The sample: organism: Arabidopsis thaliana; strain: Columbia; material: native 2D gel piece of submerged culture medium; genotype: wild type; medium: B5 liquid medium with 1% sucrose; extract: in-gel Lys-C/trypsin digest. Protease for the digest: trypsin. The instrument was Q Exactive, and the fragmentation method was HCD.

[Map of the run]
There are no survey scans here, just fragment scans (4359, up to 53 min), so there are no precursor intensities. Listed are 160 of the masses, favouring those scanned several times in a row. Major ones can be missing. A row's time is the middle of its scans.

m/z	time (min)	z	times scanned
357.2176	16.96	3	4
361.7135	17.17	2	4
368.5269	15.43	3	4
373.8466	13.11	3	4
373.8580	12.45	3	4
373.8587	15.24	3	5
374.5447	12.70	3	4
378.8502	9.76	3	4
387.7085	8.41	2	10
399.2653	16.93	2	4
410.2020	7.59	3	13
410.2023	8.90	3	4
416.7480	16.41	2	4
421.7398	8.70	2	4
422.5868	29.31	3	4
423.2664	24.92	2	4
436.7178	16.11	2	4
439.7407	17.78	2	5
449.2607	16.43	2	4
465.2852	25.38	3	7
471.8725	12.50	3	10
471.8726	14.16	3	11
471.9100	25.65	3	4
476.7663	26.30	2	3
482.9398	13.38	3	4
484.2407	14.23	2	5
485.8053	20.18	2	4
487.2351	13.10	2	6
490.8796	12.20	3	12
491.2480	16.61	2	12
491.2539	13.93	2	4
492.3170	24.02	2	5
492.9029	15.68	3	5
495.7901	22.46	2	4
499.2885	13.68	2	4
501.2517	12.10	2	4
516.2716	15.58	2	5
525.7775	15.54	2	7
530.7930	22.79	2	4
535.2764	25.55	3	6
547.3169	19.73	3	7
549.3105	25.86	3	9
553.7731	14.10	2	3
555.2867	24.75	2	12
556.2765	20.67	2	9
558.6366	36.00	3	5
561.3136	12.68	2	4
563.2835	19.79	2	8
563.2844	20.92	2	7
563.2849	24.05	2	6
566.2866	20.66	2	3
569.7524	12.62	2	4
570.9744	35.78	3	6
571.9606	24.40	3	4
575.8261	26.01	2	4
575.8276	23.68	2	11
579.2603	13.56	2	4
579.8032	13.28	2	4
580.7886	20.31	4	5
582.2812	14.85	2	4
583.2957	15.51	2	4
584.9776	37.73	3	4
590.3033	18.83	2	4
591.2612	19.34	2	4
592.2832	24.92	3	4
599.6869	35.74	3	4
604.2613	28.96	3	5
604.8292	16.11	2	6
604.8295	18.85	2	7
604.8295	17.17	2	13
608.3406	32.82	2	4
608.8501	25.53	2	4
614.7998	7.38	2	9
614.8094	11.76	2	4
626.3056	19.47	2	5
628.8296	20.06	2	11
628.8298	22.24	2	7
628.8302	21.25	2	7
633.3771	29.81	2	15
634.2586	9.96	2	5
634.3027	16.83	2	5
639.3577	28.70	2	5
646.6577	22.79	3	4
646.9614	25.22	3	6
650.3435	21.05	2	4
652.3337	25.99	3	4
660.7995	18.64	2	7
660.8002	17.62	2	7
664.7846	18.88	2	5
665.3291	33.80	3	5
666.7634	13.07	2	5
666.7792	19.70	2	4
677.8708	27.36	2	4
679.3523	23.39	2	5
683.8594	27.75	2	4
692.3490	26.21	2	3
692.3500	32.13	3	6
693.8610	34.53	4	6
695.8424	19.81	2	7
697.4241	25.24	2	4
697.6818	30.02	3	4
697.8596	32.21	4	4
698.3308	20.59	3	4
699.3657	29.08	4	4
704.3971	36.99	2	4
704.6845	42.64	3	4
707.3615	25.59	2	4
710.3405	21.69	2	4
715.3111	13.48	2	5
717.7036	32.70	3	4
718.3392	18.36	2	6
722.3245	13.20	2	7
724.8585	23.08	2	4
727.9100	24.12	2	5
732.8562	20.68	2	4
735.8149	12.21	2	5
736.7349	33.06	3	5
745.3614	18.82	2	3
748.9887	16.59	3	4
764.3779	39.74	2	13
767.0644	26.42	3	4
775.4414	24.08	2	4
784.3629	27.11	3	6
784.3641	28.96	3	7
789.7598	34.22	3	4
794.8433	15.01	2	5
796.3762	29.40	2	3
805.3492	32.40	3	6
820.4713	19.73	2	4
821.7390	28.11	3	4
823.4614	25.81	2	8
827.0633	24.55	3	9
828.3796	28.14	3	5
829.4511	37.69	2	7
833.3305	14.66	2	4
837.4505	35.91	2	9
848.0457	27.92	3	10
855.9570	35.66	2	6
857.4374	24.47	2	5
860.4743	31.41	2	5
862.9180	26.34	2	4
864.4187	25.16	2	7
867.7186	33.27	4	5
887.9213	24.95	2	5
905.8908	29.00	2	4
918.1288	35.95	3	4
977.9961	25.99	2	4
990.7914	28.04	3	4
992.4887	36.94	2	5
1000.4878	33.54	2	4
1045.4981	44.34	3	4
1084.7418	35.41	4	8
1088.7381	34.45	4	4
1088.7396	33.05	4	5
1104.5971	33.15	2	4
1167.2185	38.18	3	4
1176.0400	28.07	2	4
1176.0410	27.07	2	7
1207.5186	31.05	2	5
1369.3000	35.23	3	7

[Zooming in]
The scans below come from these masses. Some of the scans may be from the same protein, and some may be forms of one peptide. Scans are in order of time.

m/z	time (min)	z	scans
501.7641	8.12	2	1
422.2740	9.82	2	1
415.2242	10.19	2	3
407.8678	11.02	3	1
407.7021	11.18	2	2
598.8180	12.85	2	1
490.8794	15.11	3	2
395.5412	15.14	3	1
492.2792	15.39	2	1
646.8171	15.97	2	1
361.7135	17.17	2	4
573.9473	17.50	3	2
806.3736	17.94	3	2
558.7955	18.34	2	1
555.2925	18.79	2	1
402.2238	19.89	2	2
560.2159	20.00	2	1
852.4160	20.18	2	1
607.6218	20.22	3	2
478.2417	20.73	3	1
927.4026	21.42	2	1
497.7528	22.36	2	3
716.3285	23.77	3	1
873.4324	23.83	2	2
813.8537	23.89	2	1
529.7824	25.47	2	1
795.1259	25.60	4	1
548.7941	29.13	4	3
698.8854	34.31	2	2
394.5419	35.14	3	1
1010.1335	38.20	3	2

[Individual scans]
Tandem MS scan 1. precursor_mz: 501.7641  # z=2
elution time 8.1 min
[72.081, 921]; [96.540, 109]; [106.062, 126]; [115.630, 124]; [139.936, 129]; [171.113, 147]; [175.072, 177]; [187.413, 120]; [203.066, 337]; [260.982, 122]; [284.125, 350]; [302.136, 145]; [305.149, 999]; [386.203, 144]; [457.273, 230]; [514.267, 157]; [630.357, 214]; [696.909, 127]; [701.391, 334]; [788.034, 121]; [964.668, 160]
Identified fragments: 72.081 V immonium, 171.113 int. VA, 175.072 a2, 203.066 b2, 284.125 b3-H2O, 302.136 b3, 386.203 y3-NH3, 514.267 y4-NH3, 630.357 y5, 701.391 y6
Proposed peptide: DSVAVQQQK (strong, 90%)

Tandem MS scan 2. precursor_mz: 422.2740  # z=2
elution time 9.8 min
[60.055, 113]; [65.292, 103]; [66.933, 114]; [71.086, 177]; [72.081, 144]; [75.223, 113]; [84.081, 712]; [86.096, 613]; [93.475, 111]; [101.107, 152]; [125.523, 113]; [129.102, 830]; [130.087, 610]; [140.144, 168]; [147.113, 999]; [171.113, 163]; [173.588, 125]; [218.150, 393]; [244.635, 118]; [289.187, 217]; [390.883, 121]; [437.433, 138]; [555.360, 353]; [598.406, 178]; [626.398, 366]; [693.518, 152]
Identified fragments: 72.081 V immonium, 84.081 K-NH3 immonium, 101.107 a1, 129.102 y1-H2O, 130.087 y1-NH3, 147.113 y1, 171.113 int. VA, 218.150 y2, 289.187 y3, 555.360 b5, 598.406 a6, 626.398 b6
Proposed peptide: KKQVAAAK (moderate, 75%) / RAITIAAK (very weak, 10%)
More than one sequence is compatible with the scan.

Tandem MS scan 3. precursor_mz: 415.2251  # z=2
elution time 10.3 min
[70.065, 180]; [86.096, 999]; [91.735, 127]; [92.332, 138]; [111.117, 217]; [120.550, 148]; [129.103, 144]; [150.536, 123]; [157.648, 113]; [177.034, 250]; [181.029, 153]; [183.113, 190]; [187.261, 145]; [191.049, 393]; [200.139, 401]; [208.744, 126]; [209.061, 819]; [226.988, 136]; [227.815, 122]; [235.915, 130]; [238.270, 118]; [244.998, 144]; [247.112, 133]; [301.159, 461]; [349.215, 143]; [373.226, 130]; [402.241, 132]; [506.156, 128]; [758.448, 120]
Identified fragments: 70.065 P immonium, 129.103 y1-H2O, 402.241 y4
Proposed peptide: KDPSPASK (weak, 60%)

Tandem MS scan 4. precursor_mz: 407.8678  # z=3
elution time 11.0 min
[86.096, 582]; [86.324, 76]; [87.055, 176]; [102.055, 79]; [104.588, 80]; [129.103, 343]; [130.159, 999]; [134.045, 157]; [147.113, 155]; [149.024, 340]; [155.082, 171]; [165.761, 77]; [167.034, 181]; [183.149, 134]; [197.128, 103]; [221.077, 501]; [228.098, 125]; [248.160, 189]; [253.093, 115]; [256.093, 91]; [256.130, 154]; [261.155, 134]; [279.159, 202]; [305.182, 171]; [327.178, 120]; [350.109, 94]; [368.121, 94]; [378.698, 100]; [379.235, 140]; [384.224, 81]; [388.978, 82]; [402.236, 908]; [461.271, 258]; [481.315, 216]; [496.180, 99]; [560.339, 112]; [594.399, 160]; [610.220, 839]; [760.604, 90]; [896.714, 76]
Identified fragments: 86.096 L/I immonium, 87.055 N immonium, 129.103 y1-H2O, 147.113 y1, 248.160 y2, 253.093 b2, 256.130 int. PGT, 305.182 y3, 350.109 b3-H2O, 368.121 b3, 384.224 y4-H2O, 402.236 y4, 496.180 b4, 610.220 b5
Proposed peptide: DHDQNPLPGTK (very strong, 99%)

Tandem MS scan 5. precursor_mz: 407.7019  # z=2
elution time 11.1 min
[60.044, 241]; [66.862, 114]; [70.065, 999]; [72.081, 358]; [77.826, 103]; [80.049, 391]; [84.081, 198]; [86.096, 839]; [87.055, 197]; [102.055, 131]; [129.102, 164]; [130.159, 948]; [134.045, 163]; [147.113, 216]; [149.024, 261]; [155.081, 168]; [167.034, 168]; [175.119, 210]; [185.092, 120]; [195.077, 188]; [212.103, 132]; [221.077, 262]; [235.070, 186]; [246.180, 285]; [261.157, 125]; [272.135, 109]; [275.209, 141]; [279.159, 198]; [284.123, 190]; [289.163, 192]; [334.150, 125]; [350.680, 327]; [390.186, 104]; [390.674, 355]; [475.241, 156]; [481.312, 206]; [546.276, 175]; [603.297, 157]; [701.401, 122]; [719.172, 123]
Identified fragments: 70.065 P immonium, 87.055 a1, 175.119 y1, 195.077 b2-NH3, 212.103 b2, 272.135 y2-NH3, 289.163 y2, 350.680 y6²⁺, 475.241 y3, 546.276 y4, 603.297 y5
Proposed peptide: NPGAWNR (very strong, 99%)

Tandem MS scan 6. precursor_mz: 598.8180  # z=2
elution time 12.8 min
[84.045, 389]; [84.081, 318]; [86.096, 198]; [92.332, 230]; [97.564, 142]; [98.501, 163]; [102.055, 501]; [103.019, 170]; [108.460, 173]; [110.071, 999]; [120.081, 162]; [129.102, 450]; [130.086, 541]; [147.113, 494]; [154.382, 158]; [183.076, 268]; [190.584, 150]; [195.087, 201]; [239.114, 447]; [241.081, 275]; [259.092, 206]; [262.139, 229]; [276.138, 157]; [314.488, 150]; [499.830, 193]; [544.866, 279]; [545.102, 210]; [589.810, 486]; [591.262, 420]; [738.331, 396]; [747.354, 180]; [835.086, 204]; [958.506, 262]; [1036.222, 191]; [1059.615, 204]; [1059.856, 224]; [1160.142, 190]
Identified fragments: nothing assigned
Proposed peptide: none found

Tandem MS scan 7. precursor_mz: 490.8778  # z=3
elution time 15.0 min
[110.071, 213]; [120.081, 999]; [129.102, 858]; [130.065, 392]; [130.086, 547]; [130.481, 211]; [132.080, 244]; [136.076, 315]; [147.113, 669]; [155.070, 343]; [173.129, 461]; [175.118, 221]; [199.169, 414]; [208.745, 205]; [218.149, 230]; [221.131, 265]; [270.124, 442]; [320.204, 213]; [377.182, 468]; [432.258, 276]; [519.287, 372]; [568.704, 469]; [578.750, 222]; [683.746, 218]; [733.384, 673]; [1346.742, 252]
Identified fragments: nothing assigned
Proposed peptide: unknown

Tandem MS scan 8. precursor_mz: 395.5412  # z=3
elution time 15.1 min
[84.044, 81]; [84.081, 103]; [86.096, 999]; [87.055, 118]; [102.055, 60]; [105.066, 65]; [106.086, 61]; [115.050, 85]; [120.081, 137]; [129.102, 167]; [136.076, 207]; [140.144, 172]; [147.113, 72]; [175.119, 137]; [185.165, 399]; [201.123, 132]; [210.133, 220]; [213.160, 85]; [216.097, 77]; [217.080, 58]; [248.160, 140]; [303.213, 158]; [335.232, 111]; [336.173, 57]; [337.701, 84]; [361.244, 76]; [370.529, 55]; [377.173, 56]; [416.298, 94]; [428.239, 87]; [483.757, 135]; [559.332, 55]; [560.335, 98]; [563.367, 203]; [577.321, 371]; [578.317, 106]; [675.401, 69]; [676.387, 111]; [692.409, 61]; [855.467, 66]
Identified fragments: 84.044 E-H2O immonium, 84.081 K-NH3 immonium, 86.096 L/I immonium, 87.055 a2, 102.055 E immonium, 115.050 b2, 120.081 F immonium, 136.076 Y immonium, 175.119 y1, 216.097 int. SQ, 303.213 y2, 337.701 y5-H2O²⁺, 416.298 y3, 428.239 y6²⁺, 483.757 y7-NH3²⁺, 563.367 y4, 692.409 y5, 855.467 y6
Proposed peptide: GGSQYEFIKR (very strong, 99%)

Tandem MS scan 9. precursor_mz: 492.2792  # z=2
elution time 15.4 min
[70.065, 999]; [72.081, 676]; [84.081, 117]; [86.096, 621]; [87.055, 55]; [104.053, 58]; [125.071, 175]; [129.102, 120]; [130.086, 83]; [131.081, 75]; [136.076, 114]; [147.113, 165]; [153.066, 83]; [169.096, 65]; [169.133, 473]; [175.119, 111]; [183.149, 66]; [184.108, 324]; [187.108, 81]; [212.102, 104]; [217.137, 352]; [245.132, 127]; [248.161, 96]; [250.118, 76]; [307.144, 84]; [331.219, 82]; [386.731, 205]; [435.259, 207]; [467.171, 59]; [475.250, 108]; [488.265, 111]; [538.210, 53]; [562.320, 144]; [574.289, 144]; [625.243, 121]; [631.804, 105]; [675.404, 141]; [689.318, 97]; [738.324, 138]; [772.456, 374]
Identified fragments: 70.065 P immonium, 84.081 K-NH3 immonium, 86.096 L/I immonium, 87.055 a1, 129.102 y1-H2O, 130.086 y1-NH3, 147.113 y1, 184.108 a2, 212.102 b2, 248.161 y2, 386.731 y7²⁺, 435.259 y8²⁺, 562.320 y5, 675.404 y6, 772.456 y7
Proposed peptide: NPPLSNLTK (very strong, 99%)

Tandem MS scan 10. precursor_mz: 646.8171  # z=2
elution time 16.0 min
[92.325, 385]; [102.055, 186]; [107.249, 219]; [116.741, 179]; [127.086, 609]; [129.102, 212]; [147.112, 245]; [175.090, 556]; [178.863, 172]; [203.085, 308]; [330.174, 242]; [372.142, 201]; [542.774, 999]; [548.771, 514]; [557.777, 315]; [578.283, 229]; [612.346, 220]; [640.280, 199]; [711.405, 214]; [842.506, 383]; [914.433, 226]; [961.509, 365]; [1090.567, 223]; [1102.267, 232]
Identified fragments: 102.055 E immonium, 129.102 y1-H2O, 147.112 y1, 175.090 a2, 203.085 b2, 612.346 y5, 961.509 y8
Proposed peptide: AMESYVSHLQK (very strong, 99%)

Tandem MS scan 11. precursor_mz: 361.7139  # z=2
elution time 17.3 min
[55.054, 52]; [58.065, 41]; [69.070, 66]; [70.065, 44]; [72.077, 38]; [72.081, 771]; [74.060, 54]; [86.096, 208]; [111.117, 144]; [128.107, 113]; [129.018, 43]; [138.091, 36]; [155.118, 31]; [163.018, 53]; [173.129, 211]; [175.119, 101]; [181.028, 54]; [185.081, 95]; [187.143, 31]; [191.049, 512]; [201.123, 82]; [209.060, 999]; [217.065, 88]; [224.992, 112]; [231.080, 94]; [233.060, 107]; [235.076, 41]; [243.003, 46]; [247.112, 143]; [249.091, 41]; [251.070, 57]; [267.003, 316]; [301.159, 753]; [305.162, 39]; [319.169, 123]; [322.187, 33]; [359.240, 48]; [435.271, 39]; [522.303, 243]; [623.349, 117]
Identified fragments: 72.081 V immonium, 623.349 y6
Proposed peptide: VGKFGSK (weak, 60%)

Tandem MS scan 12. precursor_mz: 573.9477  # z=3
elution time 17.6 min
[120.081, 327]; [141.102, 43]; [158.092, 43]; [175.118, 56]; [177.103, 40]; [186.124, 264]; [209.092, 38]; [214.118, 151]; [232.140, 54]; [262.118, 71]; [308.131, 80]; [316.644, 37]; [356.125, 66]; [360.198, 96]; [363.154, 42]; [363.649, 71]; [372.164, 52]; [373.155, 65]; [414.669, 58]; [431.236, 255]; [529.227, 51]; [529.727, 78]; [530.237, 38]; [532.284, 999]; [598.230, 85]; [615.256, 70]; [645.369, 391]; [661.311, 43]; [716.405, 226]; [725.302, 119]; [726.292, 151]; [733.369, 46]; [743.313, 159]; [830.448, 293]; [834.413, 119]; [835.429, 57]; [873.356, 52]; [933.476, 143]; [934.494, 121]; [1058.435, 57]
Identified fragments: 120.081 F immonium, 158.092 y1-NH3, 175.118 y1, 209.092 b2-NH3, 232.140 y2, 262.118 int. FN, 356.125 b3-NH3, 360.198 y3, 373.155 b3, 431.236 y4, 532.284 y5, 598.230 b5-NH3, 615.256 b5, 645.369 y6, 716.405 y7, 725.302 b6-H2O, 726.292 b6-NH3, 743.313 b6, 830.448 y8, 873.356 b7-NH3, 1058.435 b9-NH3
Proposed peptide: QPM(+15.99)QNQFNAITAQGR (very strong, 99%)

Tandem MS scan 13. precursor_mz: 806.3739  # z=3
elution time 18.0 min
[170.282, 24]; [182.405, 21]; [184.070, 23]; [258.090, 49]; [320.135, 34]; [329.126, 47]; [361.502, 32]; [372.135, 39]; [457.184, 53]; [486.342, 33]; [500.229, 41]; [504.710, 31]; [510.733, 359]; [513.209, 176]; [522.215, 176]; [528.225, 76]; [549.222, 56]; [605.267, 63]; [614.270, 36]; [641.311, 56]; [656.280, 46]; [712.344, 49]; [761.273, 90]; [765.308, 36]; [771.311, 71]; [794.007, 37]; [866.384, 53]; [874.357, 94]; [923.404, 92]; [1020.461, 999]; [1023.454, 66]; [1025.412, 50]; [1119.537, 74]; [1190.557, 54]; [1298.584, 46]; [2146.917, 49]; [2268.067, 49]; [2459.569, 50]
Identified fragments: 258.090 int. PC(+57.02), 329.126 int. APC(+57.02), 372.135 int. PGGC(+57.02), 457.184 int. PC(+57.02)AGA, 510.733 y9²⁺, 528.225 int. PC(+57.02)AGAA, 641.311 b7, 712.344 b8, 866.384 y7, 923.404 y8, 1020.461 y9, 1119.537 y10, 1190.557 y11, 1298.584 b14
Proposed peptide: LAPC(+57.02)AGAAQDANSAVPGGC(+57.02)C(+57.02)TQIK (strong, 90%)

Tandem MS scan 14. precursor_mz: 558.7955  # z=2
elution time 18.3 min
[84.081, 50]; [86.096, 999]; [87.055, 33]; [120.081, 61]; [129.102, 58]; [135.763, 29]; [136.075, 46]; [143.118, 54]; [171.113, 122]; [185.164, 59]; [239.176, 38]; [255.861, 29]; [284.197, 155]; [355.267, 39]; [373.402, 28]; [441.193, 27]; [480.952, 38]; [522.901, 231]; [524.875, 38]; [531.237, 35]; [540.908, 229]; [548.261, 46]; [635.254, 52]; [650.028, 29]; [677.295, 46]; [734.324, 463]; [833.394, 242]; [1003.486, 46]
Identified fragments: 86.096 L/I immonium, 87.055 N immonium, 143.118 a2, 171.113 b2, 284.197 b3, 531.237 y4-NH3, 548.261 y4, 734.324 y6, 833.394 y7
Proposed peptide: LGIVGENC(+57.02)RV (very strong, 99%)

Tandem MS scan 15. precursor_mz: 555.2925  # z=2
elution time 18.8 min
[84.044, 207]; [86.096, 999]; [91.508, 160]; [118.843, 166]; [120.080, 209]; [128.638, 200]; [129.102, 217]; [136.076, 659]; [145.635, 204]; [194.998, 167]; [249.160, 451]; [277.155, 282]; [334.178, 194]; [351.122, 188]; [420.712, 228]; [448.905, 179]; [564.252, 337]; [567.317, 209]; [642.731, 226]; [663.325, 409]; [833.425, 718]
Identified fragments: 84.044 Q-NH3 immonium, 86.096 L/I immonium, 136.076 Y immonium, 249.160 a2, 277.155 b2, 334.178 b3, 564.252 y4, 663.325 y5, 833.425 y7
Proposed peptide: LYGLVQC(+57.02)TR (very strong, 99%)

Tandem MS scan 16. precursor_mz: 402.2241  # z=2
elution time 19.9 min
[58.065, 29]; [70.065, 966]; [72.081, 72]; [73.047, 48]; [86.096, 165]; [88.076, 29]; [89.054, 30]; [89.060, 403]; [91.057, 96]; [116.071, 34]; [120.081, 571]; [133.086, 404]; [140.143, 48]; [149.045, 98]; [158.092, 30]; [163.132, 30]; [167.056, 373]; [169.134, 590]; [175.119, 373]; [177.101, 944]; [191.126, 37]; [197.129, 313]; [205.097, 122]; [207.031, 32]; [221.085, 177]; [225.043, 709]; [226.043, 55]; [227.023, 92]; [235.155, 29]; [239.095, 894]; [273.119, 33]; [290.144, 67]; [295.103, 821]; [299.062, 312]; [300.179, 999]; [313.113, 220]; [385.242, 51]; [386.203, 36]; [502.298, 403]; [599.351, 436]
Identified fragments: 70.065 P immonium, 72.081 V immonium, 86.096 L/I immonium, 120.081 F immonium, 158.092 y1-NH3, 169.134 int. PV-CO, 175.119 y1, 177.101 a2, 197.129 int. PV, 205.097 b2, 273.119 y2-NH3, 290.144 y2, 300.179 y5²⁺, 386.203 y3-NH3, 502.298 y4, 599.351 y5
Proposed peptide: GFPVIDR (strong, 95%)

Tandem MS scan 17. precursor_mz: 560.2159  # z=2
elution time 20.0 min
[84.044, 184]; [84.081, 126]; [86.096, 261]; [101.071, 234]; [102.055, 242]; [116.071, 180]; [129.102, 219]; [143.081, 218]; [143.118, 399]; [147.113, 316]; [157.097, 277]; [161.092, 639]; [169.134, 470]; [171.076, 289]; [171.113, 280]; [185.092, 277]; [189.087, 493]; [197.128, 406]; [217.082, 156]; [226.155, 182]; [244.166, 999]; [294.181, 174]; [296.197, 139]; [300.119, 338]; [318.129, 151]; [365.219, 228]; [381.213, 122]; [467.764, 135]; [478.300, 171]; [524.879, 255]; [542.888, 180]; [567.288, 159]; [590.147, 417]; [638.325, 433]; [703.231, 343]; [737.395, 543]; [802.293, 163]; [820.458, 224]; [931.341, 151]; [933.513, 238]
Identified fragments: nothing assigned
Proposed peptide: none found

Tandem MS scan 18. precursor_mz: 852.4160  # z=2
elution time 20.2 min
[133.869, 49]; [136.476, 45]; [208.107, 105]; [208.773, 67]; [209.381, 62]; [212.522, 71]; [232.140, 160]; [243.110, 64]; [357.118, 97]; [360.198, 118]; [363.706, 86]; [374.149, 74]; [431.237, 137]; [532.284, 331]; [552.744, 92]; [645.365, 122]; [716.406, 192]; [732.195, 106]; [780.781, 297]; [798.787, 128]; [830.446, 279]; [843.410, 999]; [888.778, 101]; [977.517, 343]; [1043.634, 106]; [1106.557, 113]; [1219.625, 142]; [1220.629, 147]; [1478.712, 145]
Relative to scan 12, the neutral mass is about 16.00 Da lighter. The peaks in common include that scan's y2, y3, y4, y5, y6, y7 and y8.
Identified fragments: 208.107 b2-H2O, 232.140 y2, 243.110 int. QN, 360.198 y3, 374.149 int. MQN, 431.237 y4, 532.284 y5, 645.365 y6, 716.406 y7, 830.446 y8, 843.410 parent-H2O²⁺, 977.517 y9, 1219.625 y11, 1220.629 y11 13C, 1478.712 y13
Proposed peptide: QPMQNQFNAITAQGR (very strong, 99%)

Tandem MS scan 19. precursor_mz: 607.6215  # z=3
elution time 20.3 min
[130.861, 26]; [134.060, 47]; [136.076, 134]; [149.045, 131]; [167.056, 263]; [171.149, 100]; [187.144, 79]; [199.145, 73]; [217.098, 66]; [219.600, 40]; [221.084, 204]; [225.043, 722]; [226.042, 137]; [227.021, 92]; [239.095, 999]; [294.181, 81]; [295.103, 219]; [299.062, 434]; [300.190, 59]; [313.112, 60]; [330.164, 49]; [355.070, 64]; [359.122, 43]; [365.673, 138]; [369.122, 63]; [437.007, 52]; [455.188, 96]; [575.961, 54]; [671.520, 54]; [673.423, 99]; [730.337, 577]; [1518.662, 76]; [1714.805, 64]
Identified fragments: 136.076 Y immonium, 171.149 a2, 199.145 b2, 300.190 b3, 330.164 int. TID, 359.122 int. NDE, 365.673 y6²⁺, 455.188 int. PQND, 730.337 y6
Proposed peptide: VVTIDGYEDVPQNDEK (weak, 60%)

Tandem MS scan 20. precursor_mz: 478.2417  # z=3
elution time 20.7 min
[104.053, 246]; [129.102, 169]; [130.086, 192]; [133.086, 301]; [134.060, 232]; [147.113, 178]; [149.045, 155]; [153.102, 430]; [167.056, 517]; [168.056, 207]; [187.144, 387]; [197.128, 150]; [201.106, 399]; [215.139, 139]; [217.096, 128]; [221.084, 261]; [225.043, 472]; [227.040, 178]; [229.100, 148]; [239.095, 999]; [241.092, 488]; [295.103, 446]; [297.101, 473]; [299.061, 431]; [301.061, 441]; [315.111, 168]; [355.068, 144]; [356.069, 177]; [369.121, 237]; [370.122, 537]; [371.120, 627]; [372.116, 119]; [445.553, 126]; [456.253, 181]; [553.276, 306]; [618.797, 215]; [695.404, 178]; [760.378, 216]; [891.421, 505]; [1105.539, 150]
Identified fragments: 104.053 M immonium, 129.102 y1-H2O, 130.086 y1-NH3, 147.113 y1, 197.128 b2, 553.276 y9²⁺, 618.797 y10²⁺, 760.378 y6, 891.421 y7, 1105.539 y9
Proposed peptide: VPMTIMNMRPDK (strong, 90%)

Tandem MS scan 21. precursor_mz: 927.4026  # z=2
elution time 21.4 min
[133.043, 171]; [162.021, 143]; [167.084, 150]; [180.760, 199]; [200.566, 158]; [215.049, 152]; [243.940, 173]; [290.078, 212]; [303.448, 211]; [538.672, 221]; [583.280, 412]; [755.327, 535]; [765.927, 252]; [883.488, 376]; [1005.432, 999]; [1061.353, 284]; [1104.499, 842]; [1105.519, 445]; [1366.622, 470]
Identified fragments: 133.043 C(cam) immonium, 290.078 int. C(+57.02)E, 583.280 y5, 755.327 y7, 1005.432 y9, 1104.499 y10, 1366.622 y12
Proposed peptide: TPC(+57.02)EYVVSYGDGSYTR (strong, 90%)

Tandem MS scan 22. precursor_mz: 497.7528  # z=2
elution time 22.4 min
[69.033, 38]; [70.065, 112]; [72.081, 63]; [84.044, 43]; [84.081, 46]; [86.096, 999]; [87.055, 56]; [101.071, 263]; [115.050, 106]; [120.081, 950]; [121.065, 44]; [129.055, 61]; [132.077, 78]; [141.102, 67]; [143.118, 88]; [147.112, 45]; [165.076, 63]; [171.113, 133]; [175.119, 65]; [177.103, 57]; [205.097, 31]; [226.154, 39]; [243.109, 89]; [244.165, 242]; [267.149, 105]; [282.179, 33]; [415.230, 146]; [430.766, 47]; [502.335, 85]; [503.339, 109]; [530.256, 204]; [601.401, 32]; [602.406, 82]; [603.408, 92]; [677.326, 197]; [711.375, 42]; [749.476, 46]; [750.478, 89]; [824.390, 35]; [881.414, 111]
Identified fragments: 70.065 P immonium, 84.081 K-NH3 immonium, 86.096 L/I immonium, 87.055 N immonium, 120.081 F immonium, 143.118 a2, 147.112 y1, 171.113 b2, 177.103 int. GF-CO, 205.097 int. GF, 226.154 y2-H2O, 244.165 y2, 415.230 y4, 530.256 y5, 677.326 y6, 824.390 y7, 881.414 y8
Proposed peptide: LGFFDGNPK (very strong, 99%)

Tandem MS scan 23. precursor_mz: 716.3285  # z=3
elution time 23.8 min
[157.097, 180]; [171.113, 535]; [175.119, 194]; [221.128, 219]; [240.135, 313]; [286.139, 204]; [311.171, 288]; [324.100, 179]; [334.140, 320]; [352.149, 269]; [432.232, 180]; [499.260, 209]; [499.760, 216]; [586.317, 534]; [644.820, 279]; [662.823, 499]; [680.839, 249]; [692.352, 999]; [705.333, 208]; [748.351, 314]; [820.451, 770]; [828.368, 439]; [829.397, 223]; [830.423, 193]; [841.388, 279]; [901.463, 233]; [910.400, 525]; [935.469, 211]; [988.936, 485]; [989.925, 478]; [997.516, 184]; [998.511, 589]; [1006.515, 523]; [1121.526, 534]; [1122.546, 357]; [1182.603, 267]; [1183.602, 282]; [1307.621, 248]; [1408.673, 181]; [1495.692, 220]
Identified fragments: 171.113 b2, 175.119 y1, 240.135 b3-H2O, 311.171 b4-H2O, 324.100 int. YC(+57.02), 432.232 y3, 692.352 y5, 748.351 y12²⁺, 820.451 y6, 828.368 y13²⁺, 935.469 y7, 988.936 y16²⁺, 1006.515 y8, 1121.526 y9, 1307.621 y10, 1408.673 y11, 1495.692 y12
Proposed peptide: AVSAYC(+57.02)STWDADKPYAWR (very strong, 99%)

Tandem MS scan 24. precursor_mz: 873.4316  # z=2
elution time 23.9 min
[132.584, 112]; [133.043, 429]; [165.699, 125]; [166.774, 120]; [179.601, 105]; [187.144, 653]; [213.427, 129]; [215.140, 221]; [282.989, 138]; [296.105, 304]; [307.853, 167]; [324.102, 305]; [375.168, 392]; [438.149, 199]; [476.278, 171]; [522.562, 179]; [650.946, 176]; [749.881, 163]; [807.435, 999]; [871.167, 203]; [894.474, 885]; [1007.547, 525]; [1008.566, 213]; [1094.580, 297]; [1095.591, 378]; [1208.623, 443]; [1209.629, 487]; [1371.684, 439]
Identified fragments: 133.043 C(cam) immonium, 187.144 a2, 215.140 b2, 296.105 int. C(+57.02)Y-CO, 324.102 int. C(+57.02)Y, 375.168 b3, 476.278 y4, 807.435 y7, 1007.547 y9, 1094.580 y10, 1095.591 y10 13C, 1208.623 y11, 1209.629 y11 13C, 1371.684 y12
Proposed peptide: TIC(+57.02)YNSLSPYASTIR (very strong, 99%)

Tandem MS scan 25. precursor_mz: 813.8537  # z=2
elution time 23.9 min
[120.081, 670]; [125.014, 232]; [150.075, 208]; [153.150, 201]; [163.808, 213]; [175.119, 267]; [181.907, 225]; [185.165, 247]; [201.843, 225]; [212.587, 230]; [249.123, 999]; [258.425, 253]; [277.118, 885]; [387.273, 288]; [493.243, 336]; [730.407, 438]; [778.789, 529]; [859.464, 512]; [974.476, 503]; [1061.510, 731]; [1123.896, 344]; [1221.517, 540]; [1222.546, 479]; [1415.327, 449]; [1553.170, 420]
Identified fragments: 120.081 F immonium, 175.119 y1, 249.123 a2, 277.118 b2, 387.273 y3, 730.407 y6, 859.464 y7, 974.476 y8, 1061.510 y9
Proposed peptide: FEEC(+57.02)SDEVEDVLR (very strong, 99%)

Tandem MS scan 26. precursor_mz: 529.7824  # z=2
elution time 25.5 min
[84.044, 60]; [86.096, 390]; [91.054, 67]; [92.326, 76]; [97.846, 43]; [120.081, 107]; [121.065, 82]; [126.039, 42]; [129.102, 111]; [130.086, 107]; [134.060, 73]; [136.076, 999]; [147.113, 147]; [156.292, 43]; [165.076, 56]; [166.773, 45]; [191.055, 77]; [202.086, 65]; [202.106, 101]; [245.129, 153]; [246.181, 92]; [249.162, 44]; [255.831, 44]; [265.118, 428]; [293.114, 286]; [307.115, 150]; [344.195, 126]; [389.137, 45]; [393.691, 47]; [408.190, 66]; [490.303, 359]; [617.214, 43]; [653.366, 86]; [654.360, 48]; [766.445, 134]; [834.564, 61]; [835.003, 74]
Identified fragments: 84.044 E-H2O immonium, 86.096 L/I immonium, 120.081 F immonium, 129.102 y1-H2O, 130.086 y1-NH3, 136.076 Y immonium, 147.113 y1, 245.129 int. PF, 246.181 y2, 265.118 a2, 293.114 b2, 344.195 int. PFV, 408.190 int. YPF, 490.303 y4, 653.366 y5, 766.445 y6
Proposed peptide: YEIYPFVK (very strong, 99%)

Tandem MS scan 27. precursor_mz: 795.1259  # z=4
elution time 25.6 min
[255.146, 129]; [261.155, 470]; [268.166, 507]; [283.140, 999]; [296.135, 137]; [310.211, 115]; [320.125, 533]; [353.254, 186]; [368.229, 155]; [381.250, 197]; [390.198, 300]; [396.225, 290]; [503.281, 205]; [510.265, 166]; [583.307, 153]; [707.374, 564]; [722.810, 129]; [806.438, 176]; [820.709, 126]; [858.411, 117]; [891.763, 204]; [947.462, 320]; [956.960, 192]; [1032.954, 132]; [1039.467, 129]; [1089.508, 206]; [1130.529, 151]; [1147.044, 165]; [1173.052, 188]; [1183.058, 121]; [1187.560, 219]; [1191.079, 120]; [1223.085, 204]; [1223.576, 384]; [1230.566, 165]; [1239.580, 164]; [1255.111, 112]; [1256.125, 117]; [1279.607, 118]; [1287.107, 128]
Identified fragments: nothing assigned
Proposed peptide: not identified

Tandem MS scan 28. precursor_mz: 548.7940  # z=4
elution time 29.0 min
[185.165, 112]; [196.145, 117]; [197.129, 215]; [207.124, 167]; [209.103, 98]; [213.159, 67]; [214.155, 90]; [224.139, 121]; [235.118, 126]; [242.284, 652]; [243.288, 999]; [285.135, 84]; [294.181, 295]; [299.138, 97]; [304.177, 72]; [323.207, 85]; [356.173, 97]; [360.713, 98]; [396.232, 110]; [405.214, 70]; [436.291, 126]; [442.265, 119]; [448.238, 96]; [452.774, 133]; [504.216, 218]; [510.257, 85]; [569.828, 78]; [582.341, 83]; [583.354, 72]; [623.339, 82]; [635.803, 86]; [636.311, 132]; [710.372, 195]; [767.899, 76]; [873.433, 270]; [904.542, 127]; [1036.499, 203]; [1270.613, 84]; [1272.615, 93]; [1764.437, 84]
Identified fragments: 214.155 a2, 224.139 b2-H2O, 294.181 y2, 323.207 b3-H2O, 356.173 int. FHA, 360.713 b6-H2O²⁺, 396.232 b7-H2O²⁺, 405.214 y3-H2O, 436.291 b4-H2O, 452.774 b8-H2O²⁺, 510.257 y4, 569.828 b10-H2O²⁺, 623.339 y5, 635.803 y10²⁺, 710.372 y6, 873.433 y7, 904.542 b8-H2O, 1036.499 y8, 1270.613 y10
Proposed peptide: QLVLFHALPHYYSLSEFK (strong, 90%)

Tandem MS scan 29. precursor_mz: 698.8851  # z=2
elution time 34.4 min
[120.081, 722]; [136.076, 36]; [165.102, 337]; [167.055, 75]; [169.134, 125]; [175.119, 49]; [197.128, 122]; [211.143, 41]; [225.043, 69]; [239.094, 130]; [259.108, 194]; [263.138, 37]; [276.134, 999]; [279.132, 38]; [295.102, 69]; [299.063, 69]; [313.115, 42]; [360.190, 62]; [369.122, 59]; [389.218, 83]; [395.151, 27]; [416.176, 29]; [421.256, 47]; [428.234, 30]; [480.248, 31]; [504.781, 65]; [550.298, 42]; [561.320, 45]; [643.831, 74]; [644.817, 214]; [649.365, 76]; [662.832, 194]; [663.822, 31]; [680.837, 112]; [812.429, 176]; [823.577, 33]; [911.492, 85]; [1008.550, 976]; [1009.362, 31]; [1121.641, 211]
Identified fragments: 120.081 F immonium, 136.076 Y immonium, 169.134 int. PV-CO, 175.119 y1, 197.128 int. PV, 211.143 int. LP, 259.108 b2-NH3, 263.138 int. VY, 276.134 b2, 360.190 int. PVY, 389.218 b3, 421.256 y3, 504.781 y8²⁺, 550.298 y4, 561.320 y9²⁺, 649.365 y5, 812.429 y6, 911.492 y7, 1008.550 y8, 1121.641 y9
Proposed peptide: FQLPVYVEVFR (very strong, 99%)

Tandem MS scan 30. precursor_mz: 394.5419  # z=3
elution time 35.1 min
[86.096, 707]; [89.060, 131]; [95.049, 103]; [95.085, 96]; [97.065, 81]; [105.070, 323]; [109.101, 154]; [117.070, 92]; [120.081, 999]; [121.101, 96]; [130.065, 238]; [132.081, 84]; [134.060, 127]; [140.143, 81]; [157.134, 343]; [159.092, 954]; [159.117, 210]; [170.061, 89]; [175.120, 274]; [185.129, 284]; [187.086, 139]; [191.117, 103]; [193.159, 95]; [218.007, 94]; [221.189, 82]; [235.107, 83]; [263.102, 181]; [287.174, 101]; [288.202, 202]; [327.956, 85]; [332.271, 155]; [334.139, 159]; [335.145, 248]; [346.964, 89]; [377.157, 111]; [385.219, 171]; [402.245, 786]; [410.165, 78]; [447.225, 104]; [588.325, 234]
Identified fragments: 86.096 L/I immonium, 120.081 F immonium, 157.134 a2, 159.092 W immonium, 175.120 y1, 185.129 b2, 235.107 int. FD-CO, 263.102 int. FD, 288.202 y2, 334.139 int. AFD, 385.219 y3-NH3, 402.245 y3, 447.225 b4, 588.325 y4
Proposed peptide: LAFDFWNLR (very strong, 99%)

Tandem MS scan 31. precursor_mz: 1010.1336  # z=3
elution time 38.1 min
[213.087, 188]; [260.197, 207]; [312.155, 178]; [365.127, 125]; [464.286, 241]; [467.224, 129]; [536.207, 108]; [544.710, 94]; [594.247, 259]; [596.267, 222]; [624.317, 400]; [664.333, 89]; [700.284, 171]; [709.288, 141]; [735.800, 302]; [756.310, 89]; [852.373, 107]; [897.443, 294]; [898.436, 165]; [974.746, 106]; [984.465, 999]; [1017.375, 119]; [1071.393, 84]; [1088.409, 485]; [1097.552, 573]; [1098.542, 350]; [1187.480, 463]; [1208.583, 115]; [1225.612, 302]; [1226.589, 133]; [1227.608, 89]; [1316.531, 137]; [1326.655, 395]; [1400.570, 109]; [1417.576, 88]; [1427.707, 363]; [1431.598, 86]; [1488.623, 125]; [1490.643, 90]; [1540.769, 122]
Identified fragments: 260.197 y2, 365.127 int. C(+57.02)GF, 464.286 y4, 467.224 b5, 596.267 b6, 624.317 y5, 756.310 b7, 897.443 y7, 984.465 y8, 1017.375 b9, 1071.393 b10-NH3, 1088.409 b10, 1097.552 y9, 1187.480 b11, 1208.583 y10-NH3, 1225.612 y10, 1316.531 b12, 1326.655 y11, 1400.570 b13-NH3, 1417.576 b13, 1427.707 y12, 1488.623 b14, 1540.769 y13
Proposed peptide: GPPSQEC(+57.02)C(+57.02)TAVETALTTQLSC(+57.02)LC(+57.02)GFIK (strong, 95%)

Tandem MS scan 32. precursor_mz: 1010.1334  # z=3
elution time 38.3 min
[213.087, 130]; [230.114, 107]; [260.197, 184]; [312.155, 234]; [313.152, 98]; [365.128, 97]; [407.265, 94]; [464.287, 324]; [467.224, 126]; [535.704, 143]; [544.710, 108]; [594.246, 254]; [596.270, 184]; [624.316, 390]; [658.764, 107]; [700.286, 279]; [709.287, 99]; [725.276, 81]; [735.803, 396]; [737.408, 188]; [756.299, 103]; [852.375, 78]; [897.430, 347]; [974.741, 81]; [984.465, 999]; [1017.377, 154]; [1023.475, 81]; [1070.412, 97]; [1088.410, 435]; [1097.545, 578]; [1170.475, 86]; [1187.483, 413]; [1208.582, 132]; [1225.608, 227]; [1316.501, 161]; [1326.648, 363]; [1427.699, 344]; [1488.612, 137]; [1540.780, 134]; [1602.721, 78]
Same precursor as scan 31 and at about the same time. The peaks in common include scan 31's y5, y7, y8, y9, y10, y11, y12 and y13.
Identified fragments: 230.114 int. TQ, 260.197 y2, 313.152 int. PSQ, 365.128 int. C(+57.02)GF, 407.265 y3, 464.287 y4, 467.224 b5, 596.270 b6, 624.316 y5, 737.408 y6, 756.299 b7, 897.430 y7, 984.465 y8, 1017.377 b9, 1070.412 b10-H2O, 1088.410 b10, 1097.545 y9, 1187.483 b11, 1208.582 y10-NH3, 1225.608 y10, 1326.648 y11, 1427.699 y12, 1488.612 b14, 1540.780 y13
Proposed peptide: GPPSQEC(+57.02)C(+57.02)TAVETALTTQLSC(+57.02)LC(+57.02)GFIK (very strong, 98%)

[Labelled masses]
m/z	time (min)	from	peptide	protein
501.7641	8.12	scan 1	DSVAVQQQK	PER71
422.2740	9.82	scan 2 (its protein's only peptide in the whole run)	KKQVAAAK (uncertain)	infC, if the peptide is right (rests on one peptide)
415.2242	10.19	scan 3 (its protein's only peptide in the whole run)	KDPSPASK (uncertain)	3AF1, if the peptide is right (rests on one peptide)
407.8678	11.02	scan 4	DHDQNPLPGTK	PAP2
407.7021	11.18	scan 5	NPGAWNR	SCPL50
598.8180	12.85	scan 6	unassigned	-
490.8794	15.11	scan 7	unassigned	-
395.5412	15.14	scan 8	GGSQYEFIKR	PAP2
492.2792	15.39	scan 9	NPPLSNLTK	FLA7
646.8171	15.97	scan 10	AMESYVSHLQK	At1g61900
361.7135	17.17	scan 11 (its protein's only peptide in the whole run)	VGKFGSK (uncertain)	Disease resistance protein At4g27190-like (A0A1U7WBB9), if the peptide is right (rests on one peptide)
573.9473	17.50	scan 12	QPM(+15.99)QNQFNAITAQGR	PME41
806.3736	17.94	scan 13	LAPC(+57.02)AGAAQDANSAVPGGC(+57.02)C(+57.02)TQIK	At3g53980 (Q9M329)
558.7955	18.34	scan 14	LGIVGENC(+57.02)RV	At1g79720 (Q8RX60)
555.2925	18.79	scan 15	LYGLVQC(+57.02)TR	CRRSP38
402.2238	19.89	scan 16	GFPVIDR	PER32 (or a close relative)
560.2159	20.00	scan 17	unassigned	-
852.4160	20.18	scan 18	QPMQNQFNAITAQGR	PME41
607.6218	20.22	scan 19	VVTIDGYEDVPQNDEK (uncertain)	RD21C, if the peptide is right
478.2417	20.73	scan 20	VPMTIMNMRPDK	BXL4
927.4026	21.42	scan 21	TPC(+57.02)EYVVSYGDGSYTR	At1g79720 (Q8RX60)
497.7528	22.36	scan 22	LGFFDGNPK	BXL4
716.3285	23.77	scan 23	AVSAYC(+57.02)STWDADKPYAWR	HEL
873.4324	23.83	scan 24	TIC(+57.02)YNSLSPYASTIR	Elongation factor G, chloroplastic (A0A7G2E2A9)
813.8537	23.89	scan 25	FEEC(+57.02)SDEVEDVLR	SCPL50
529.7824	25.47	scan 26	YEIYPFVK	CRRSP38 (or a close relative)
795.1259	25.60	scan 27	unassigned	-
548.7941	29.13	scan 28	QLVLFHALPHYYSLSEFK	FLA7
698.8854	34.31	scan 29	FQLPVYVEVFR	GDPDL4
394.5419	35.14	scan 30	LAFDFWNLR	AIR12
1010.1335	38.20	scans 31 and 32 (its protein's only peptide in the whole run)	GPPSQEC(+57.02)C(+57.02)TAVETALTTQLSC(+57.02)LC(+57.02)GFIK	LTPG24 (rests on one peptide)

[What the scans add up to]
- Scans 4 and 8: 2 peptides of Probable inactive purple acid phosphatase 2 (PAP2, Q9LMG7, Arabidopsis thaliana). These scans cover residues 117-127 and 417-426 of its 656 residues.
- Scans 5 and 25: 2 peptides of Serine carboxypeptidase-like 50 (SCPL50, Q9M9Q6, Arabidopsis thaliana). These scans cover residues 104-110 and 305-317 of its 444 residues.
- Scans 9 and 28: 2 peptides of Fasciclin-like arabinogalactan protein 7 (FLA7, Q9SJ81, Arabidopsis thaliana). These scans cover residues 99-107 and 112-129 of its 254 residues.
- Scans 14 and 21: 2 peptides of At1g79720 (At1g79720, Q8RX60, Arabidopsis thaliana). These scans cover residues 215-230 and 475-484 of its 484 residues.
- Scans 15 and 26: 2 peptides of Cysteine-rich repeat secretory protein 38 (CRRSP38, Q9LRJ9, Arabidopsis thaliana). These scans cover residues 196-204 and 243-250 of its 252 residues. 1 of the peptides could also come from a close relative.
- Scans 20 and 22: 2 peptides of Beta-D-xylosidase 4 (BXL4, Q9FLG1, Arabidopsis thaliana). These scans cover residues 377-385 and 605-616 of its 784 residues.